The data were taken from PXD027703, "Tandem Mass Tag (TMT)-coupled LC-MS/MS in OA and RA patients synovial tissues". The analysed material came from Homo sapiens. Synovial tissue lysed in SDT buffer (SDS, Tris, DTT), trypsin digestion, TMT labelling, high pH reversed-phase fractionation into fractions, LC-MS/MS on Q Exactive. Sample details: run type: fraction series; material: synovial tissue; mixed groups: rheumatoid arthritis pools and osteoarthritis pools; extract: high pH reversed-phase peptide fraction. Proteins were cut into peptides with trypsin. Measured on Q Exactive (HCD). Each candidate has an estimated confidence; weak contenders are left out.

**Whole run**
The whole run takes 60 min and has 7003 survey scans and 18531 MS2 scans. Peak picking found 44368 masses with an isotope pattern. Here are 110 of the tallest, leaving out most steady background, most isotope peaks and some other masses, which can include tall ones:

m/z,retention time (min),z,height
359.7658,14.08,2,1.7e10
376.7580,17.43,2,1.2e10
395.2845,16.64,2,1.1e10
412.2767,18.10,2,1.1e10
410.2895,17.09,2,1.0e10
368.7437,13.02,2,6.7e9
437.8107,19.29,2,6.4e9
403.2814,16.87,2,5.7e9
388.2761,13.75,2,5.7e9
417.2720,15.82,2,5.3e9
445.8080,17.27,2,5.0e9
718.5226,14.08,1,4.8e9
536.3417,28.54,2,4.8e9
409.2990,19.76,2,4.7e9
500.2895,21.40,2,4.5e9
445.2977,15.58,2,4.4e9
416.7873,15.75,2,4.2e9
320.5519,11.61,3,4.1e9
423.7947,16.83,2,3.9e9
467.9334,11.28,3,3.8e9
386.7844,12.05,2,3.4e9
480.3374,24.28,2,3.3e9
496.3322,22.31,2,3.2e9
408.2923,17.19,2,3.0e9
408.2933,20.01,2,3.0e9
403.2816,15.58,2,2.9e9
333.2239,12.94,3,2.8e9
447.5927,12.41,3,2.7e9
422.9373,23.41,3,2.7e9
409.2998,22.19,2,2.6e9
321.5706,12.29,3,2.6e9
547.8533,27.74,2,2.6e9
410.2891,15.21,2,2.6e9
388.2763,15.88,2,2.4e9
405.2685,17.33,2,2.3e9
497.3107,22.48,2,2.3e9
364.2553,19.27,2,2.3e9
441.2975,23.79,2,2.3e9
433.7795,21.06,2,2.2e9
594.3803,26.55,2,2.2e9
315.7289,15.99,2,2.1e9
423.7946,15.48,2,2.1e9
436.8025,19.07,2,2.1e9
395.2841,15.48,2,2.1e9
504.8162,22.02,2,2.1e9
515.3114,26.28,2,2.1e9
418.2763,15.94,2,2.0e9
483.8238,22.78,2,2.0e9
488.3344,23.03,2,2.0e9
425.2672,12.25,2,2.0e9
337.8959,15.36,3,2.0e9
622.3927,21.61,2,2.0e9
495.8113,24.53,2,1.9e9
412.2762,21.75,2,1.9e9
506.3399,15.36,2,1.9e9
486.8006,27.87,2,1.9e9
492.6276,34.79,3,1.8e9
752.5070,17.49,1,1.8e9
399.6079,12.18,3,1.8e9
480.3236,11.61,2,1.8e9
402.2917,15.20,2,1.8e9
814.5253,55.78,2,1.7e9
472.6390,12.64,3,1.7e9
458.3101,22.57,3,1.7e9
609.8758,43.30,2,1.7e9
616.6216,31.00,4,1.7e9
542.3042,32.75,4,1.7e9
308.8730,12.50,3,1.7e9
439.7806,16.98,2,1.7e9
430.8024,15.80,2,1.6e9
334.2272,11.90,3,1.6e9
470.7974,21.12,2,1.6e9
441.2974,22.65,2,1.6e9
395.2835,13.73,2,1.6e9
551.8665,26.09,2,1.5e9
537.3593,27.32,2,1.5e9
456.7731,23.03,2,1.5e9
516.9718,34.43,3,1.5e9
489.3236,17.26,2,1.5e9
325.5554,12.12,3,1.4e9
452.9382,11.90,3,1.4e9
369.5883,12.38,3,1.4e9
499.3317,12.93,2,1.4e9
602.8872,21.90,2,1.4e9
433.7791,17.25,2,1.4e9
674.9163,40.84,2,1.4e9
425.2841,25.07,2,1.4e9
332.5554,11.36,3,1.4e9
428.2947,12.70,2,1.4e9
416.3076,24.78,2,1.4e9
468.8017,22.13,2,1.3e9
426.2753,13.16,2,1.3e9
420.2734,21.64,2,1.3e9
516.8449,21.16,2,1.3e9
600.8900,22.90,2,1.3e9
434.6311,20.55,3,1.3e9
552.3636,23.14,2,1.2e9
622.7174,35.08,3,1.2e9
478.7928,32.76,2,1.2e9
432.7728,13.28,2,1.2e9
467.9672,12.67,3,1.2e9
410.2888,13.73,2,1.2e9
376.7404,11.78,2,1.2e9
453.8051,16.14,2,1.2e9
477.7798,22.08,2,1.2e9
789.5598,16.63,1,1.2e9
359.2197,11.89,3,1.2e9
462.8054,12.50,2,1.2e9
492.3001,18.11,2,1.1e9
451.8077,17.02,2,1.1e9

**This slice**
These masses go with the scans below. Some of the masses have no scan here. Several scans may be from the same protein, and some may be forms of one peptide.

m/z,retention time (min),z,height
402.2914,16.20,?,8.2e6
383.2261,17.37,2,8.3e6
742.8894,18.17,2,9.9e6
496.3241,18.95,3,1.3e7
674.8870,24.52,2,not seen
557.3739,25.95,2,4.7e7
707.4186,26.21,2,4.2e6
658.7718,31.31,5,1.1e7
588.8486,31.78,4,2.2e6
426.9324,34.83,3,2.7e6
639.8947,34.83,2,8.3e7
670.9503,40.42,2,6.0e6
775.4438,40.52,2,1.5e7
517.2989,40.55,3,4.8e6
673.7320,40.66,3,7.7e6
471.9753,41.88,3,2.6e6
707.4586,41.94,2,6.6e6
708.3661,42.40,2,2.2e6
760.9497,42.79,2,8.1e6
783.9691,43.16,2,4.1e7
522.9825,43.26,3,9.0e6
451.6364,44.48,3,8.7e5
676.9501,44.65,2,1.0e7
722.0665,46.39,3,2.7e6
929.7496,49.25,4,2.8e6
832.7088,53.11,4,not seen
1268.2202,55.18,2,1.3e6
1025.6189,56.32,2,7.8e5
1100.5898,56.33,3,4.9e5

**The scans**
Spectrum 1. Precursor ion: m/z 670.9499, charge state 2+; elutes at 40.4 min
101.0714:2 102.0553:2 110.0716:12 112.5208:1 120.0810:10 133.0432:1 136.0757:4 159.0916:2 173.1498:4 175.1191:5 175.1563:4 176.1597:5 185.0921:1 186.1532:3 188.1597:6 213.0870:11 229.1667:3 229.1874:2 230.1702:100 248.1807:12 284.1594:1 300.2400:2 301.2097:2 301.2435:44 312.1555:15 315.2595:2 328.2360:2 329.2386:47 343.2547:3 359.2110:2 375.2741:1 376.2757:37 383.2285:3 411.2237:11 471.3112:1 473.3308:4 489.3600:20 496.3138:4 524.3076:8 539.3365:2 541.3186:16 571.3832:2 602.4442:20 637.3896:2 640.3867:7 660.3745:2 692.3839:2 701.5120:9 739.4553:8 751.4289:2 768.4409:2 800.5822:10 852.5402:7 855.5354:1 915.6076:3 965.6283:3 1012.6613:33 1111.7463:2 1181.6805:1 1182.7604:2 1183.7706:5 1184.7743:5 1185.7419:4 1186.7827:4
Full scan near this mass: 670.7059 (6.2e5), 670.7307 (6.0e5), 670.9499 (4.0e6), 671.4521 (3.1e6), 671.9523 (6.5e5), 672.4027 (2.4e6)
Match: (+229.16)-VPDVVLIK(+229.16) (very strong)
Ions assigned: 376.2757 -> y1, 489.3600 -> y2, 602.4442 -> y3, 701.5120 -> y4, 800.5822 -> y5, 915.6076 -> y6, 1012.6613 -> y7, 329.2386 -> b1, 541.3186 -> b3, 640.3867 -> b4, 739.4553 -> b5, 852.5402 -> b6, 965.6283 -> b7, 301.2435 -> a1, 185.0921 -> int. PD-CO, 213.0870 -> int. PD, 312.1555 -> int. PDV, 411.2237 -> int. PDVV, 524.3076 -> int. PDVVL, 637.3896 -> int. PDVVLI, 230.1702 -> whole tag

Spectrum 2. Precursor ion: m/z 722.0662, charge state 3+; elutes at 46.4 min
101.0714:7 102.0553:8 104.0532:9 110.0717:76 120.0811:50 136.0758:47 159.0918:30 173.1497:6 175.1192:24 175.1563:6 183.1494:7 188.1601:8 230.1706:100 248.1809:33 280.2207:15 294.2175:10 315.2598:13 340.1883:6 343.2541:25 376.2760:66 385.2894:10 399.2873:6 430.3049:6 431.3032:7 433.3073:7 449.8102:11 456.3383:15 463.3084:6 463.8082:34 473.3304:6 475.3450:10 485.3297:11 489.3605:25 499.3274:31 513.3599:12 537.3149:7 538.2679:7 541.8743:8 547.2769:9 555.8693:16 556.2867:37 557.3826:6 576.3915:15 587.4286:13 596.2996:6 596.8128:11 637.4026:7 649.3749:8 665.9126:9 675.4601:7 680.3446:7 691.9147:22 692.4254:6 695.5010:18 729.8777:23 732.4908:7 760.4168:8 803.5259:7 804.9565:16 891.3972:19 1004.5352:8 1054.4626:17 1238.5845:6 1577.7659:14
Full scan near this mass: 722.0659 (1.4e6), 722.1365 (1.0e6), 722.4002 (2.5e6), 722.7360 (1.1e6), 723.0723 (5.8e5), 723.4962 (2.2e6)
Match: (+229.16)-K(+229.16)PLEALYGYDYFAR (very strong)
Ions assigned: 175.1192 -> y1, 556.2867 -> y4, 891.3972 -> y7, 1054.4626 -> y8, 1238.5845 -> y10, 1577.7659 -> y13, 587.4286 -> b1, 294.2175 -> b1++, 399.2873 -> b3++, 463.8082 -> b4++, 499.3274 -> b5++, 555.8693 -> b6++, 637.4026 -> b7++, 665.9126 -> b8++, 804.9565 -> b10++, 340.1883 -> int. PLE, 102.0553 -> imm. E, 120.0811 -> imm. F, 136.0758 -> imm. Y, 230.1706 -> whole tag

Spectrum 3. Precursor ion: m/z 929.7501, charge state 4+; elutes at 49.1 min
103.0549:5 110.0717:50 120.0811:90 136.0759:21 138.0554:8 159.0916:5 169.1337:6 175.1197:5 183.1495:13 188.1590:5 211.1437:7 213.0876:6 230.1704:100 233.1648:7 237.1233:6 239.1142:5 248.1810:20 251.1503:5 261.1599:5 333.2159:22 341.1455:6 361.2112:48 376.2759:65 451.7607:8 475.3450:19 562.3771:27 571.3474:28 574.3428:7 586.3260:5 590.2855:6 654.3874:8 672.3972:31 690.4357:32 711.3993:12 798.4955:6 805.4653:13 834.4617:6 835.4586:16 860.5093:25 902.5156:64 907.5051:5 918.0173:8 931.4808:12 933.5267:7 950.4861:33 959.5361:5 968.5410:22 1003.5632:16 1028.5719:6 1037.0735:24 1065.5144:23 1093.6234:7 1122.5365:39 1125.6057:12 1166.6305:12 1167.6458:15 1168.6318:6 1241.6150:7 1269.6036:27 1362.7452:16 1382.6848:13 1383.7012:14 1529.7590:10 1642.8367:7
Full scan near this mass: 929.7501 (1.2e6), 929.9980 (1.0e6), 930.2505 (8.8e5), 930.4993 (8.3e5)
Match: (+229.16)-MPITYDN(+0.98)GFLFIHTDK(+229.16)PVYTPDQSVK(+229.16) isolated at M+1 (strong)
Ions assigned: 376.2759 -> y1, 475.3450 -> y2, 562.3771 -> y3, 690.4357 -> y4, 805.4653 -> y5, 902.5156 -> y6, 451.7607 -> y6++, 1003.5632 -> y7, 1166.6305 -> y8, 1362.7452 -> y10, 860.5093 -> y11++, 918.0173 -> y12++, 968.5410 -> y13++, 1037.0735 -> y14++, 1093.6234 -> y15++, 361.2112 -> b1, 571.3474 -> b3, 672.3972 -> b4, 835.4586 -> b5, 950.4861 -> b6, 1065.5144 -> b7, 1122.5365 -> b8, 1269.6036 -> b9, 1382.6848 -> b10, 1529.7590 -> b11, 1642.8367 -> b12, 959.5361 -> y13-H2O++, 654.3874 -> b4-H2O, 333.2159 -> a1, 1241.6150 -> a9, 183.1495 -> int. PI-CO, 211.1437 -> int. PI, 213.0876 -> int. PD, 233.1648 -> int. FL-CO, 239.1142 -> int. HT, 251.1503 -> int. IH, 261.1599 -> int. FL, 341.1455 -> int. PDQ, 574.3428 -> int. TDK(+229.16), 590.2855 -> int. PITYD, 711.3993 -> int. HTDK(+229.16), 110.0717 -> imm. H, 120.0811 -> imm. F, 136.0759 -> imm. Y, 230.1704 -> whole tag

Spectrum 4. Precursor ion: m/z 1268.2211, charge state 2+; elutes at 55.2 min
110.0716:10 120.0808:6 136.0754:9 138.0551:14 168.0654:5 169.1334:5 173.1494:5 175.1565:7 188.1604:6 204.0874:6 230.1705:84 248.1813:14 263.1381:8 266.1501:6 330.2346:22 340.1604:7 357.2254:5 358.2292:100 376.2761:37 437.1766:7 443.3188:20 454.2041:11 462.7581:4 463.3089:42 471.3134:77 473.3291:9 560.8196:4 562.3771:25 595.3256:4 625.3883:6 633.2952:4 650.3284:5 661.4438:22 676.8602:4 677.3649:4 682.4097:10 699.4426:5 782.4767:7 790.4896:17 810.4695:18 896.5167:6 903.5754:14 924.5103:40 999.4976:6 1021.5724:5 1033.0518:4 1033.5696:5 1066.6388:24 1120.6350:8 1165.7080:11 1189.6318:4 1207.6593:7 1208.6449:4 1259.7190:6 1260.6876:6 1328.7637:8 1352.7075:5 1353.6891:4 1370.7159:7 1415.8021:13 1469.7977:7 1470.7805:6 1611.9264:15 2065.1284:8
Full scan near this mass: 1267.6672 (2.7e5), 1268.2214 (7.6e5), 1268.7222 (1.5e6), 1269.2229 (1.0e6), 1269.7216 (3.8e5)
Match: (+229.16)-QLPGGQNPVSYVYLEVVSK(+229.16) (very strong)
Ions assigned: 376.2761 -> y1, 463.3089 -> y2, 562.3771 -> y3, 661.4438 -> y4, 790.4896 -> y5, 903.5754 -> y6, 1066.6388 -> y7, 1165.7080 -> y8, 1328.7637 -> y9, 1415.8021 -> y10, 1611.9264 -> y12, 2065.1284 -> y17, 358.2292 -> b1, 471.3134 -> b2, 625.3883 -> b4, 682.4097 -> b5, 810.4695 -> b6, 924.5103 -> b7, 1021.5724 -> b8, 1120.6350 -> b9, 1207.6593 -> b10, 1370.7159 -> b11, 1469.7977 -> b12, 1352.7075 -> b11-H2O, 1353.6891 -> b11-NH3, 330.2346 -> a1, 443.3188 -> a2, 782.4767 -> a6, 896.5167 -> a7, 263.1381 -> int. YV, 340.1604 -> int. QNP, 454.2041 -> int. PGGQN, 136.0754 -> imm. Y, 230.1705 -> whole tag

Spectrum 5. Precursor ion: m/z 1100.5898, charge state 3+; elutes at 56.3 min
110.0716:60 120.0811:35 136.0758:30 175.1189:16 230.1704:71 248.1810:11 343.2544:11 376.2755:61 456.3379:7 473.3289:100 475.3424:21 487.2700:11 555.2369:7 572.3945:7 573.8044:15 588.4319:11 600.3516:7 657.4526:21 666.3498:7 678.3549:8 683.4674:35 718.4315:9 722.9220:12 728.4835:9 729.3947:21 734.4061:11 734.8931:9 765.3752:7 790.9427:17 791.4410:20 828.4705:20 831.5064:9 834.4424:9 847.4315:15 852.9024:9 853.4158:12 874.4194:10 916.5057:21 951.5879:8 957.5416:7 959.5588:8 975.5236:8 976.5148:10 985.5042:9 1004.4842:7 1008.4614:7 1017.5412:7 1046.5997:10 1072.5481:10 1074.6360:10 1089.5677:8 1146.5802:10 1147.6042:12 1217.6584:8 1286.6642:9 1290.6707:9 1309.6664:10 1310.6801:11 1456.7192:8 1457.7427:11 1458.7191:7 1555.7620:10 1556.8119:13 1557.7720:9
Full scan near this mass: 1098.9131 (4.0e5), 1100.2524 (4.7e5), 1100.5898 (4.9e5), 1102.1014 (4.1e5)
Match: (+229.16)-YGGGFYSTQDTINAIEGLTEYSLLVK(+229.16) isolated at M+2 (weak); (+229.16)-LTEK(+229.16)LQTYGGLLDEM(+15.99)FNHAGAGRFR isolated at M+1 (very weak)
The fragments do not clearly separate these candidates.
Ions assigned for the leading candidate: 376.2755 -> y1, 475.3424 -> y2, 588.4319 -> y3, 874.4194 -> b6, 120.0811 -> imm. F, 136.0758 -> imm. Y, 230.1704 -> whole tag

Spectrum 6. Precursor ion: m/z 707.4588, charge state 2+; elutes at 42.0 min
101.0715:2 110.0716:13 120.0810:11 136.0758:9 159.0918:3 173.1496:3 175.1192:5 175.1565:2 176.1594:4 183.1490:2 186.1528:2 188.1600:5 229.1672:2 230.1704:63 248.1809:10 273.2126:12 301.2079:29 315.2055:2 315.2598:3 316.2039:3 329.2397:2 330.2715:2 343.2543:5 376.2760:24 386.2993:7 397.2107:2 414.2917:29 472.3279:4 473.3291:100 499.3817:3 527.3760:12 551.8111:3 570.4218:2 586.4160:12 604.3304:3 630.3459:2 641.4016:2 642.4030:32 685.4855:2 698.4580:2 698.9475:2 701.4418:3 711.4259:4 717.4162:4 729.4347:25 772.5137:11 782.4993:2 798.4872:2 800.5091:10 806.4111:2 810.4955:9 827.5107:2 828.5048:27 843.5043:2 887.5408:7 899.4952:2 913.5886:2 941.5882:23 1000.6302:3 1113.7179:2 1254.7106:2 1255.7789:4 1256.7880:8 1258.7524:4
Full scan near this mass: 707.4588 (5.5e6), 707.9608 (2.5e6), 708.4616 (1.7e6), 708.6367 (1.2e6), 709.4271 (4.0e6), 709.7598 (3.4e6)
Match: (+229.16)-ALIDSVIPK(+229.16) (very strong)
Ions assigned: 376.2760 -> y1, 473.3291 -> y2, 586.4160 -> y3, 685.4855 -> y4, 772.5137 -> y5, 887.5408 -> y6, 1000.6302 -> y7, 1113.7179 -> y8, 301.2079 -> b1, 414.2917 -> b2, 527.3760 -> b3, 642.4030 -> b4, 729.4347 -> b5, 828.5048 -> b6, 941.5882 -> b7, 711.4259 -> b5-H2O, 810.4955 -> b6-H2O, 273.2126 -> a1, 386.2993 -> a2, 499.3817 -> a3, 701.4418 -> a5, 800.5091 -> a6, 913.5886 -> a7, 698.4580 -> p-H2O++, 698.9475 -> p-NH3++, 230.1704 -> whole tag

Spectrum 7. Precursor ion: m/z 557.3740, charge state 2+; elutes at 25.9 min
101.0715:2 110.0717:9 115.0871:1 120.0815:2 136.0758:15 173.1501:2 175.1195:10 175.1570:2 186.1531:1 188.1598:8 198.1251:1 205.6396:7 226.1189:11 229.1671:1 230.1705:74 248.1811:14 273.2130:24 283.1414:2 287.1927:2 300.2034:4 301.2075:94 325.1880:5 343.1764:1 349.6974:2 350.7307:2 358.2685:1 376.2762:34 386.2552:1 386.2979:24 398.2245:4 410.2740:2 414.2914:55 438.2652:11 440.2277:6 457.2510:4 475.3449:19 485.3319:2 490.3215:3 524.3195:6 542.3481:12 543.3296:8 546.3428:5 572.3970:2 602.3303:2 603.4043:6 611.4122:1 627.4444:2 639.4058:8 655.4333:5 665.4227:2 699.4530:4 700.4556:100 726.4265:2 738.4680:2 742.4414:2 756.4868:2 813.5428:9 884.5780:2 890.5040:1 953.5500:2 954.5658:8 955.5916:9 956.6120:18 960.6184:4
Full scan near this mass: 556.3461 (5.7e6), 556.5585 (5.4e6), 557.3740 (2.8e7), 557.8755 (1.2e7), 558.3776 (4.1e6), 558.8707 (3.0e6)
Match: unknown

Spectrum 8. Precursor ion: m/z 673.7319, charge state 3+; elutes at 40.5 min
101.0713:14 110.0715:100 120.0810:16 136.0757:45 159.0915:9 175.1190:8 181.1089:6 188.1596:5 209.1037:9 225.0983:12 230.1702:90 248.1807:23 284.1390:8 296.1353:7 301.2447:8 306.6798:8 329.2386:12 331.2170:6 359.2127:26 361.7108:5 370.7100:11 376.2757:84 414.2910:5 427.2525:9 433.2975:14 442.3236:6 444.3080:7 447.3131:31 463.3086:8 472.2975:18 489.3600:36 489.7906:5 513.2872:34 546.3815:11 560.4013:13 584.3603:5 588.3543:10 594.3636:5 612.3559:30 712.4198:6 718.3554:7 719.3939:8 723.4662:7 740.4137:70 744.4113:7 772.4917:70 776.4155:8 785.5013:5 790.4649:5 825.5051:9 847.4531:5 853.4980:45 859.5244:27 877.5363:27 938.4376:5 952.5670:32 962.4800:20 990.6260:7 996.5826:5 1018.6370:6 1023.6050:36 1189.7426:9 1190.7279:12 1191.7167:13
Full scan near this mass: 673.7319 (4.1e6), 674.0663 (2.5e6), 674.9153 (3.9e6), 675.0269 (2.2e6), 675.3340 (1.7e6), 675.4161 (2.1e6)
Match: (+229.16)-GPEVQLVAHSPWLK(+229.16) (very strong)
Ions assigned: 376.2757 -> y1, 489.3600 -> y2, 772.4917 -> y4, 859.5244 -> y5, 996.5826 -> y6, 513.2872 -> b3, 612.3559 -> b4, 740.4137 -> b5, 853.4980 -> b6, 952.5670 -> b7, 1023.6050 -> b8, 489.7906 -> y6-H2O++, 584.3603 -> a4, 712.4198 -> a5, 825.5051 -> a6, 181.1089 -> int. AH-CO, 209.1037 -> int. AH, 225.0983 -> int. HS, 284.1390 -> int. PW, 296.1353 -> int. AHS, 101.0713 -> imm. Q, 110.0715 -> imm. H, 159.0915 -> imm. W, 230.1702 -> whole tag

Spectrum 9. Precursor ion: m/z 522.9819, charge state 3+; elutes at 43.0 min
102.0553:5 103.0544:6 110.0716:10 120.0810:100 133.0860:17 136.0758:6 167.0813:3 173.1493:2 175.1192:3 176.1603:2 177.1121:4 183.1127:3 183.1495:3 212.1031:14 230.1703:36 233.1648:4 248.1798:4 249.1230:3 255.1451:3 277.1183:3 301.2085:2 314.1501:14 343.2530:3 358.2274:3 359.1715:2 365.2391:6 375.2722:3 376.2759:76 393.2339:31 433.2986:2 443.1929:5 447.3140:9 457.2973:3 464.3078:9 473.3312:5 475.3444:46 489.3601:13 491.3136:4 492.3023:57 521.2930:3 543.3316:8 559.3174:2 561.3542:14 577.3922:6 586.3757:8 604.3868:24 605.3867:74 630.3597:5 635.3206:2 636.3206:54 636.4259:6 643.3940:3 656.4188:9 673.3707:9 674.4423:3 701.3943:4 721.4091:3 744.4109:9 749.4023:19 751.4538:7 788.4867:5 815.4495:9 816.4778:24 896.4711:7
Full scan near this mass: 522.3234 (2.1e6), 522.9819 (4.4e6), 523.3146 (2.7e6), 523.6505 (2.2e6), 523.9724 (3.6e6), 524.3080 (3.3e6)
Match: (+229.16)-YVLPNFEVK(+229.16) (very strong)
Ions assigned: 376.2759 -> y1, 475.3444 -> y2, 604.3868 -> y3, 751.4538 -> y4, 393.2339 -> b1, 492.3023 -> b2, 605.3867 -> b3, 816.4778 -> b5, 586.3757 -> y3-H2O, 365.2391 -> a1, 464.3078 -> a2, 577.3922 -> a3, 788.4867 -> a5, 212.1031 -> int. PN, 249.1230 -> int. FE-CO, 277.1183 -> int. FE, 359.1715 -> int. PNF, 102.0553 -> imm. E, 120.0810 -> imm. F, 136.0758 -> imm. Y, 230.1703 -> whole tag

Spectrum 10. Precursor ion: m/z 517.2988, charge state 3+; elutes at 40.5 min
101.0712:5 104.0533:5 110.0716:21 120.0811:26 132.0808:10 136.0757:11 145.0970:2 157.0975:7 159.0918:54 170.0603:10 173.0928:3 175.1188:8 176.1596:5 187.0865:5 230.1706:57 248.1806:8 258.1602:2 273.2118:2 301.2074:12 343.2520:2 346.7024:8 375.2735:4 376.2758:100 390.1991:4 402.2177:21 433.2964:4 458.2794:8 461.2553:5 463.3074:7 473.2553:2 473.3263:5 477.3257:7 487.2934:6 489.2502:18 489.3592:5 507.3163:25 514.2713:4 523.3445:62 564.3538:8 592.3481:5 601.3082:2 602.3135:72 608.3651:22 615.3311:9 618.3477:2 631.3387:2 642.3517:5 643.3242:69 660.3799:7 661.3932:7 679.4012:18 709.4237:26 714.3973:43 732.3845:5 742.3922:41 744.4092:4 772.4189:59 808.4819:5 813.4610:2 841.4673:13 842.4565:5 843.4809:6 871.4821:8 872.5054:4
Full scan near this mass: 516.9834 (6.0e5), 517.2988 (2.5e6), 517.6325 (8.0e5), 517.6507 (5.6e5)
Match: (+229.16)-GDSPGVVWFK(+229.16) (very strong)
Ions assigned: 376.2758 -> y1, 523.3445 -> y2, 709.4237 -> y3, 402.2177 -> b2, 489.2502 -> b3, 643.3242 -> b5, 742.3922 -> b6, 841.4673 -> b7, 346.7024 -> y3-NH3++, 461.2553 -> a3, 615.3311 -> a5, 714.3973 -> a6, 813.4610 -> a7, 157.0975 -> int. GV, 120.0811 -> imm. F, 159.0918 -> imm. W, 230.1706 -> whole tag

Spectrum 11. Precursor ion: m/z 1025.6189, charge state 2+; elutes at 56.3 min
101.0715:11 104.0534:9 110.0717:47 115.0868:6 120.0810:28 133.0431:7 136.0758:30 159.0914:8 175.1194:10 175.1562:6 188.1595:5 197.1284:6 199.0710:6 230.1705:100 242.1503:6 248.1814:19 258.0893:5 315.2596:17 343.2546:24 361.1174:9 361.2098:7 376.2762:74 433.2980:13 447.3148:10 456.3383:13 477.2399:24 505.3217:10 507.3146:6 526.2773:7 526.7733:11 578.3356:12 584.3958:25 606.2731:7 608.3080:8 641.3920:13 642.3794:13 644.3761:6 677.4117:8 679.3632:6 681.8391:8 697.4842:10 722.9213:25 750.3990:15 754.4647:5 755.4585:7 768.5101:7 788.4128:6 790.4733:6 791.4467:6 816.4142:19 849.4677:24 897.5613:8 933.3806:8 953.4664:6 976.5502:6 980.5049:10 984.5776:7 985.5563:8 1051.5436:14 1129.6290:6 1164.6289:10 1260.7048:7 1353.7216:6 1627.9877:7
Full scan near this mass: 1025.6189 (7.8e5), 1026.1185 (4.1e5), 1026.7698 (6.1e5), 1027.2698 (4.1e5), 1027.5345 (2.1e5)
Match: (+229.16)-ILQIAESYLIVSDK(+229.16) (very strong)
Ions assigned: 376.2762 -> y1, 578.3356 -> y3, 677.4117 -> y4, 790.4733 -> y5, 1353.7216 -> y10, 343.2546 -> b1, 456.3383 -> b2, 584.3958 -> b3, 697.4842 -> b4, 768.5101 -> b5, 897.5613 -> b6, 984.5776 -> b7, 1129.6290 -> b8-H2O, 315.2596 -> a1, 101.0715 -> imm. Q, 136.0758 -> imm. Y, 230.1705 -> whole tag

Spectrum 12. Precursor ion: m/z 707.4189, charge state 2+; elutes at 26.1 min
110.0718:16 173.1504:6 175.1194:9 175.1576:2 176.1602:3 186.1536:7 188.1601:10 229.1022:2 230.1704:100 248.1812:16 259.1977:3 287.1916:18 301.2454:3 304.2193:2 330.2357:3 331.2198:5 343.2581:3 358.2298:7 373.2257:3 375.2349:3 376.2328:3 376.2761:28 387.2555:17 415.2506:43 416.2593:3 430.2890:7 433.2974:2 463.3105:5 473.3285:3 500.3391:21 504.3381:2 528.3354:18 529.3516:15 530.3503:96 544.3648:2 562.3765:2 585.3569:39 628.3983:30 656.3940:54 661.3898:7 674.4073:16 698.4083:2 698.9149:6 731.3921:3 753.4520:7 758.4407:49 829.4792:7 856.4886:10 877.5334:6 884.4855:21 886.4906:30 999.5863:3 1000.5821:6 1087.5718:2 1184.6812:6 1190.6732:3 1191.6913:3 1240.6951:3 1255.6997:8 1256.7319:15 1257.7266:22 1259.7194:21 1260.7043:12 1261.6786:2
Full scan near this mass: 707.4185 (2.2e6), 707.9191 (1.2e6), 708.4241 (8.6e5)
Match: (+229.16)-GQIGAPMPGK(+229.16) (very strong)
Ions assigned: 376.2761 -> y1, 433.2974 -> y2, 530.3503 -> y3, 661.3898 -> y4, 758.4407 -> y5, 829.4792 -> y6, 999.5863 -> y8, 287.1916 -> b1, 415.2506 -> b2, 528.3354 -> b3, 585.3569 -> b4, 656.3940 -> b5, 753.4520 -> b6, 884.4855 -> b7, 259.1977 -> a1, 387.2555 -> a2, 500.3391 -> a3, 628.3983 -> a5, 856.4886 -> a7, 698.4083 -> p-H2O++, 229.1022 -> int. PM, 230.1704 -> whole tag

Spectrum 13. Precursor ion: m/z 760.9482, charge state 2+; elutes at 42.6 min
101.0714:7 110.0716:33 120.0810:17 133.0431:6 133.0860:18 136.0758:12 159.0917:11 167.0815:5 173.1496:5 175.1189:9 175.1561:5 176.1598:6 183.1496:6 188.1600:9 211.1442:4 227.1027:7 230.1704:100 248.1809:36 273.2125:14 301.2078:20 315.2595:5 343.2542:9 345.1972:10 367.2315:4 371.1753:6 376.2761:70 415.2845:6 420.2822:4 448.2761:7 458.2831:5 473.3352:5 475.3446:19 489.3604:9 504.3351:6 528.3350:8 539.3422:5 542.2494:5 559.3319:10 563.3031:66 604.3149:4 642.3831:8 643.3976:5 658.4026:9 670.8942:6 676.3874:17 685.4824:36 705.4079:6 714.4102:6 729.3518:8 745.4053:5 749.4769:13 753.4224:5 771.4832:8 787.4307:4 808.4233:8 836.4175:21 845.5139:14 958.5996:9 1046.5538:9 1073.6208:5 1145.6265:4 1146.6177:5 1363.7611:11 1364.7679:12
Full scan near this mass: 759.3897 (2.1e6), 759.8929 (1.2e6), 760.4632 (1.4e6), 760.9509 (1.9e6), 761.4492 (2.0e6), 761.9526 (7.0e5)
Match: (+229.16)-AFDIC(+57.02)PLVK(+229.16) (very strong)
Ions assigned: 376.2761 -> y1, 475.3446 -> y2, 685.4824 -> y4, 845.5139 -> y5, 958.5996 -> y6, 1073.6208 -> y7, 301.2078 -> b1, 448.2761 -> b2, 563.3031 -> b3, 676.3874 -> b4, 836.4175 -> b5, 1046.5538 -> b7, 1145.6265 -> b8, 273.2125 -> a1, 420.2822 -> a2, 808.4233 -> a5, 183.1496 -> int. PL-CO, 211.1442 -> int. PL, 371.1753 -> int. IC(+57.02)P, 120.0810 -> imm. F, 133.0431 -> imm. C(cam), 230.1704 -> whole tag

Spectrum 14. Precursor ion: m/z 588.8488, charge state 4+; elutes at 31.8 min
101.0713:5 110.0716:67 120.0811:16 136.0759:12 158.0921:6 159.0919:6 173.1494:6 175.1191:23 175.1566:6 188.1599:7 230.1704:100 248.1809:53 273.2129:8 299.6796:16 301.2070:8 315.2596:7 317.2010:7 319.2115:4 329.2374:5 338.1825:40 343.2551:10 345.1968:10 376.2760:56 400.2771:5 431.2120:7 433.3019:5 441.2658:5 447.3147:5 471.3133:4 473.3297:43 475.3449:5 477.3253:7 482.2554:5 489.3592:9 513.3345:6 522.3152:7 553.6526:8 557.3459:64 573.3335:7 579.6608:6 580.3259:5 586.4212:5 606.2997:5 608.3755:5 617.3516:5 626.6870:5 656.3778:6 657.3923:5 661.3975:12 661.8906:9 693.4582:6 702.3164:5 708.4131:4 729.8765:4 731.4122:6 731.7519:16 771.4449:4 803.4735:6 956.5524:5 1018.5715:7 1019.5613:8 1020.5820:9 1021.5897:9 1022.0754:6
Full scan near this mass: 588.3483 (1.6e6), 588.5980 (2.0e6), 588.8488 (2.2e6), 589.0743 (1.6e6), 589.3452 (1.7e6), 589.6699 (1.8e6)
Match: no reliable match

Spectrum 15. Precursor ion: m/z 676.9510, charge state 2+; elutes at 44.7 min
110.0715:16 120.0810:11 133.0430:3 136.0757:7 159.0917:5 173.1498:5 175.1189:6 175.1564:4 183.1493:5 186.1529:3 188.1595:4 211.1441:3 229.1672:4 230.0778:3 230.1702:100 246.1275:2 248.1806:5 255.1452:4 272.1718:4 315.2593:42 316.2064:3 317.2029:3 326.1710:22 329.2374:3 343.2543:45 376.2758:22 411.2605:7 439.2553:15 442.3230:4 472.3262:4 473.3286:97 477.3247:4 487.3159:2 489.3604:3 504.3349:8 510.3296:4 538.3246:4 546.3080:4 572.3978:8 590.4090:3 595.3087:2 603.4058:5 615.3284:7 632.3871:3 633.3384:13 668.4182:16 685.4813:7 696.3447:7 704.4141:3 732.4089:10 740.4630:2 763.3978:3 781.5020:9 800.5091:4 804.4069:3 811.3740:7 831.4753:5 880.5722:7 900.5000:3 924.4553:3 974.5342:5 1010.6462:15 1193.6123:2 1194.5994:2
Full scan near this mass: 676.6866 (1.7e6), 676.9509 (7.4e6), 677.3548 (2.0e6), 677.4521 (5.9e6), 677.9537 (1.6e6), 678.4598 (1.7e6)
Match: (+229.16)-IPLDLVPK(+229.16) (very strong)
Ions assigned: 376.2758 -> y1, 473.3286 -> y2, 572.3978 -> y3, 685.4813 -> y4, 800.5091 -> y5, 1010.6462 -> y7, 343.2543 -> b1, 668.4182 -> b4, 781.5020 -> b5, 880.5722 -> b6, 315.2593 -> a1, 183.1493 -> int. PL-CO, 211.1441 -> int. PL, 326.1710 -> int. PLD, 439.2553 -> int. PLDL, 538.3246 -> int. PLDLV, 230.1702 -> whole tag

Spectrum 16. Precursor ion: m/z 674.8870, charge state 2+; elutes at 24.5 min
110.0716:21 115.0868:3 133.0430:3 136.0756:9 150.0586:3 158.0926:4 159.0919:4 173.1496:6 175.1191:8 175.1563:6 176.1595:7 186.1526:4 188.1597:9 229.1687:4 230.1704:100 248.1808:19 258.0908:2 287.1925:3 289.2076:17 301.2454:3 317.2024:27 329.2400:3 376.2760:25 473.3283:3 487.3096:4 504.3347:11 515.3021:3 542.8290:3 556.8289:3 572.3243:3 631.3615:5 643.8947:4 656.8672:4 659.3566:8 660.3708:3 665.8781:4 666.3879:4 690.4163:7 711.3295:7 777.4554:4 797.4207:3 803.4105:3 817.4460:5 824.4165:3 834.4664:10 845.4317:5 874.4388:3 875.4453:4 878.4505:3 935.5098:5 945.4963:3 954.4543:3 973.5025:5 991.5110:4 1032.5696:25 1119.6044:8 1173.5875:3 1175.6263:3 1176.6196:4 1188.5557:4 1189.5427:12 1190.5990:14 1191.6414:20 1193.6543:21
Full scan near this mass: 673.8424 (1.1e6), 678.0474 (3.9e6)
Match: (+229.16)-SPTGSWQK(+229.16) (very strong)
Ions assigned: 376.2760 -> y1, 504.3347 -> y2, 690.4163 -> y3, 834.4664 -> y5, 935.5098 -> y6, 1032.5696 -> y7, 317.2024 -> b1, 515.3021 -> b3, 572.3243 -> b4, 659.3566 -> b5, 845.4317 -> b6, 973.5025 -> b7, 817.4460 -> y5-NH3, 289.2076 -> a1, 487.3096 -> a3, 631.3615 -> a5, 945.4963 -> a7, 665.8781 -> p-H2O++, 159.0919 -> imm. W, 230.1704 -> whole tag

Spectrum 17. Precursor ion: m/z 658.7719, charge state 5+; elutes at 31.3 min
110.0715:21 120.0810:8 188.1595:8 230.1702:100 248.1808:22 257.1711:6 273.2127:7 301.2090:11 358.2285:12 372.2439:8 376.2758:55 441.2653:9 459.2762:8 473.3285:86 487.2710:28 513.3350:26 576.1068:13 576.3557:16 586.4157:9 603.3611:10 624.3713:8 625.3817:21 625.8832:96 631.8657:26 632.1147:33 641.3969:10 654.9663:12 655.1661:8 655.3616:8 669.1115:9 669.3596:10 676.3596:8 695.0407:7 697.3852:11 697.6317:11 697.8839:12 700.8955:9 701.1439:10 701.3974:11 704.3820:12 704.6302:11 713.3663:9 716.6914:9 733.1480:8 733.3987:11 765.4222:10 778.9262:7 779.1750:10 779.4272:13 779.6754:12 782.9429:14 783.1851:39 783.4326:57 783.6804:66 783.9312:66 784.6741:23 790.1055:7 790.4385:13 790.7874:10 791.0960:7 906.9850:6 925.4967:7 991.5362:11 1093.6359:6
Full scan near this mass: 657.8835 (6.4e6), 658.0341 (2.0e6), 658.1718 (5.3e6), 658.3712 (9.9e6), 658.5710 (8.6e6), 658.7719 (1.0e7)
Match: no confident match

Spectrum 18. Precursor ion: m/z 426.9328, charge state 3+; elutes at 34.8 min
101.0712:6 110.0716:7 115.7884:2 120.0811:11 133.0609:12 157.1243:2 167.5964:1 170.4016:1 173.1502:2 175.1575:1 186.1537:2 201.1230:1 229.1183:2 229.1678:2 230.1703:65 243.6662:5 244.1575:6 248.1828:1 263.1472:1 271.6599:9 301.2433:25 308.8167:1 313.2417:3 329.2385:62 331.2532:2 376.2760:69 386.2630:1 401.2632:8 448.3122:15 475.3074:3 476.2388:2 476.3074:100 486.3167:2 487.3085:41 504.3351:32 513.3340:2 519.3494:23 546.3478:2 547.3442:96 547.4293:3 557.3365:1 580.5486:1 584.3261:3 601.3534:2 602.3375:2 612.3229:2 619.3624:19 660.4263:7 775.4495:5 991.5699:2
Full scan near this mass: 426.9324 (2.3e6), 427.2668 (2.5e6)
Match: (+229.16)-VFALDQK(+229.16) (very strong)
Ions assigned: 376.2760 -> y1, 504.3351 -> y2, 619.3624 -> y3, 329.2385 -> b1, 476.3074 -> b2, 547.3442 -> b3, 660.4263 -> b4, 775.4495 -> b5, 487.3085 -> y2-NH3, 244.1575 -> y2-NH3++, 601.3534 -> y3-H2O, 602.3375 -> y3-NH3, 301.2433 -> a1, 448.3122 -> a2, 519.3494 -> a3, 201.1230 -> int. LD-CO, 229.1183 -> int. LD, 101.0712 -> imm. Q, 120.0811 -> imm. F, 230.1703 -> whole tag

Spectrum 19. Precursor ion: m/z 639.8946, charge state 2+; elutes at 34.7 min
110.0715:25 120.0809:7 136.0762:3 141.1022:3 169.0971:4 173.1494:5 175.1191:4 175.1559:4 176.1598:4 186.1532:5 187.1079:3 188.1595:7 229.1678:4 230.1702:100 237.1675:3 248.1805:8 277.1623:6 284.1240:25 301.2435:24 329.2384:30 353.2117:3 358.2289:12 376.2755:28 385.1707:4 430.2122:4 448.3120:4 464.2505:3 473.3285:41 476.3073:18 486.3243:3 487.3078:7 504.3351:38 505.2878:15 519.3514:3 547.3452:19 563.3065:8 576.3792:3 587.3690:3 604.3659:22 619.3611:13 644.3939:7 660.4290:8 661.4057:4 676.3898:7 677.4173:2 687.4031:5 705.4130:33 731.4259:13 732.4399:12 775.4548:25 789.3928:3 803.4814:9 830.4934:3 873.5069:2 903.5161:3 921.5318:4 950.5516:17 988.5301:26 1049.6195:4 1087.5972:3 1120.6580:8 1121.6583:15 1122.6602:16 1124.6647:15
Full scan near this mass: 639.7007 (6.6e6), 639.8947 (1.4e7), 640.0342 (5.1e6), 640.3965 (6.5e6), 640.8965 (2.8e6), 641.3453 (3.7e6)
Same neutral mass as scan 18, in a different charge state and at about the same time. Shared peaks include that scan's b1, b2, b3, b4, b5, y1, y2 and y3.
Match: (+229.16)-VFALDQK(+229.16) (very strong)
Ions assigned: 376.2755 -> y1, 504.3351 -> y2, 619.3611 -> y3, 732.4399 -> y4, 803.4814 -> y5, 950.5516 -> y6, 329.2384 -> b1, 476.3073 -> b2, 547.3452 -> b3, 660.4290 -> b4, 775.4548 -> b5, 903.5161 -> b6, 486.3243 -> y2-H2O, 487.3078 -> y2-NH3, 301.2435 -> a1, 448.3120 -> a2, 519.3514 -> a3, 120.0809 -> imm. F, 230.1702 -> whole tag

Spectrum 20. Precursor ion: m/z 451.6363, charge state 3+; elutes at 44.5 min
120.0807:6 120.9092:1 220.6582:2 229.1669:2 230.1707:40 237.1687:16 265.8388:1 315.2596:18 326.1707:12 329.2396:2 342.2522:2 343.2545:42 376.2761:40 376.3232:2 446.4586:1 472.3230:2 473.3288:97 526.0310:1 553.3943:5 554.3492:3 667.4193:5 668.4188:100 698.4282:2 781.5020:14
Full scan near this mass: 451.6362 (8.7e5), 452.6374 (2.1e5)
Same neutral mass as scan 15, at another charge and at about the same time. The peaks in common include scan 15's b1, b4, b5, y1 and y2.
Match: (+229.16)-IPLDLVPK(+229.16) (very strong)
Ions assigned: 376.2761 -> y1, 473.3288 -> y2, 237.1687 -> y2++, 343.2545 -> b1, 553.3943 -> b3, 668.4188 -> b4, 781.5020 -> b5, 315.2596 -> a1, 326.1707 -> int. PLD, 230.1707 -> whole tag

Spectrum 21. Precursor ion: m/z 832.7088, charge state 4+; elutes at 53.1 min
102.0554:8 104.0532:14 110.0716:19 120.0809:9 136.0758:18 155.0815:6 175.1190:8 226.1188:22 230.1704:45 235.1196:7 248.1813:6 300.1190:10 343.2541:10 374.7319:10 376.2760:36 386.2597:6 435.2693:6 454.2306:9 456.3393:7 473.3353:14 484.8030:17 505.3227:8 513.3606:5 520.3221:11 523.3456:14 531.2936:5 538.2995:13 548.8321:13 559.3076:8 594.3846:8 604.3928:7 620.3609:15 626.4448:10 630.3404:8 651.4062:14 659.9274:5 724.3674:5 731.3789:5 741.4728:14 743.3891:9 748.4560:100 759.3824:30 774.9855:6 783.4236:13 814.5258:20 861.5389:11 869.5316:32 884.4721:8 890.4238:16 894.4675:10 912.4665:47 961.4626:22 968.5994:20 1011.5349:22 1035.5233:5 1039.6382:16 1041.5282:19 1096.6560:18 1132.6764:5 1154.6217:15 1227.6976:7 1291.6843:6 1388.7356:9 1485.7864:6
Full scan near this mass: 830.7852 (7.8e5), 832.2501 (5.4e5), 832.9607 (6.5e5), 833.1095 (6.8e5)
Match: (+229.16)-GGTNAEMAPQIDYTVMVFK(+229.16)PIVEK(+229.16) isolated at M+2 (moderate); (+229.16)-GGTNAEMAPQ(+0.98)IDYTVMVFK(+229.16)PIVEK(+229.16) isolated at M+1 (very weak)
A deamidated peptide is hard to tell from a heavier isotope of the unmodified one.
Ions assigned for the leading candidate: 376.2760 -> y1, 505.3227 -> y2, 604.3928 -> y3, 814.5258 -> y5, 659.9274 -> y7++, 774.9855 -> y9++, 559.3076 -> b4, 630.3404 -> b5, 759.3824 -> b6, 890.4238 -> b7, 961.4626 -> b8, 651.4062 -> y7-NH3++, 454.2306 -> int. PQID, 102.0554 -> imm. E, 104.0532 -> imm. M, 120.0809 -> imm. F, 136.0758 -> imm. Y, 230.1704 -> whole tag

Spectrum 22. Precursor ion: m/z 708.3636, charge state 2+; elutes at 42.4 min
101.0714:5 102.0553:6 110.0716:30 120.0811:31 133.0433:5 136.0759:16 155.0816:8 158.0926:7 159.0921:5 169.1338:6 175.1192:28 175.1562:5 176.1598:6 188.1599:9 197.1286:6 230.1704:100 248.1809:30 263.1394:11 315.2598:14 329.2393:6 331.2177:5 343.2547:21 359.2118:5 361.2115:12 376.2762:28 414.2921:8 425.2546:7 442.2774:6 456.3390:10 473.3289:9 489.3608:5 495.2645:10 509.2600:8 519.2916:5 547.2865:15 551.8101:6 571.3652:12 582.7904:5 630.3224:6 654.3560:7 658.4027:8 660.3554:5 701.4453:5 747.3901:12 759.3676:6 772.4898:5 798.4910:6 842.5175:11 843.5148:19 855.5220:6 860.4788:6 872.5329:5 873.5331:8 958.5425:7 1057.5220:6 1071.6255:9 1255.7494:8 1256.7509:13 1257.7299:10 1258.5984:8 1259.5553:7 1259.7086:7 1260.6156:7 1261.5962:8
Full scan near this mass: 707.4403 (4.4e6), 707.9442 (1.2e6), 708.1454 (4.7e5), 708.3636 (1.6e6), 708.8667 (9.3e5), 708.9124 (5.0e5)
Match: (+229.16)-EGMLSIMSYR (strong)
Ions assigned: 175.1192 -> y1, 1057.5220 -> y9, 359.2118 -> b1, 660.3554 -> b4, 747.3901 -> b5, 860.4788 -> b6, 158.0926 -> y1-NH3, 331.2177 -> a1, 102.0553 -> imm. E, 136.0759 -> imm. Y, 230.1704 -> whole tag

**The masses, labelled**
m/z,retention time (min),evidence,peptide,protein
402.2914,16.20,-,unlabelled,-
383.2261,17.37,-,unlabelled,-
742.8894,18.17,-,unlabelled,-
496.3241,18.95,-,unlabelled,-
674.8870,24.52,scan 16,(+229.16)-SPTGSWQK(+229.16),PTGFRN
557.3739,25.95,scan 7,unlabelled,-
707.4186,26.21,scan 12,(+229.16)-GQIGAPMPGK(+229.16),PC
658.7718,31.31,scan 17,unlabelled,-
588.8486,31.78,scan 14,unlabelled,-
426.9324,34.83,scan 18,(+229.16)-VFALDQK(+229.16),C4B (or a close relative)
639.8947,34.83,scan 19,(+229.16)-VFALDQK(+229.16),C4B (or a close relative)
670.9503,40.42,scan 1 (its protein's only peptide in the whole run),(+229.16)-VPDVVLIK(+229.16),NMD3 (rests on one peptide)
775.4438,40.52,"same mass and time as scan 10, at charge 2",(+229.16)-GDSPGVVWFK(+229.16),CASP1
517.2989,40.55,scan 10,(+229.16)-GDSPGVVWFK(+229.16),CASP1
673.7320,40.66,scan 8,(+229.16)-GPEVQLVAHSPWLK(+229.16),C4B (or a close relative)
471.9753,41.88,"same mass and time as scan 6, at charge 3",(+229.16)-ALIDSVIPK(+229.16),CASP1 (or a close relative)
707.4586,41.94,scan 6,(+229.16)-ALIDSVIPK(+229.16),CASP1 (or a close relative)
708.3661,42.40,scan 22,(+229.16)-EGMLSIMSYR,C5
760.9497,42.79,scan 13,(+229.16)-AFDIC(+57.02)PLVK(+229.16),C5
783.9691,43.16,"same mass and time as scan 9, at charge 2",(+229.16)-YVLPNFEVK(+229.16),C4B (or a close relative)
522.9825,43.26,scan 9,(+229.16)-YVLPNFEVK(+229.16),C4B (or a close relative)
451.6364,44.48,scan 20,(+229.16)-IPLDLVPK(+229.16),C5
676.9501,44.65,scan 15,(+229.16)-IPLDLVPK(+229.16),C5
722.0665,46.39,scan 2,(+229.16)-K(+229.16)PLEALYGYDYFAR,BPHL
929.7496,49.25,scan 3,(+229.16)-MPITYDN(+0.98)GFLFIHTDK(+229.16)PVYTPDQSVK(+229.16) isolated at M+1,C5
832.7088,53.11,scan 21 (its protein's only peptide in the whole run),(+229.16)-GGTNAEMAPQIDYTVMVFK(+229.16)PIVEK(+229.16) isolated at M+2 (uncertain),RTCA (rests on one peptide)
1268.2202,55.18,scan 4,(+229.16)-QLPGGQNPVSYVYLEVVSK(+229.16),C5
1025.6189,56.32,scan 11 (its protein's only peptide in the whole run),(+229.16)-ILQIAESYLIVSDK(+229.16),TBCD (rests on one peptide)
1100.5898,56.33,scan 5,(+229.16)-YGGGFYSTQDTINAIEGLTEYSLLVK(+229.16) isolated at M+2 (uncertain),"C5, if the peptide is right"

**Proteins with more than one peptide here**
- Scans 3, 4, 13, 15, 20 and 22: 5 peptides of Complement C5 (C5, P01031). These scans cover residues 91-109, 117-142, 963-970, 1051-1060 and 1155-1163 of its 1676 residues. Scan 5 may belong here too.
- Scans 6 and 10: 2 peptides of Caspase-1 (CASP1, P29466). These scans cover residues 56-64 and 287-296 of its 404 residues. 1 of the peptides could also come from a close relative.
- Scans 8, 9, 18 and 19: 3 peptides of Complement C4-B (C4B, P0C0L5). These scans cover residues 105-118, 160-166 and 236-244 of its 1744 residues. Each could also come from a close relative.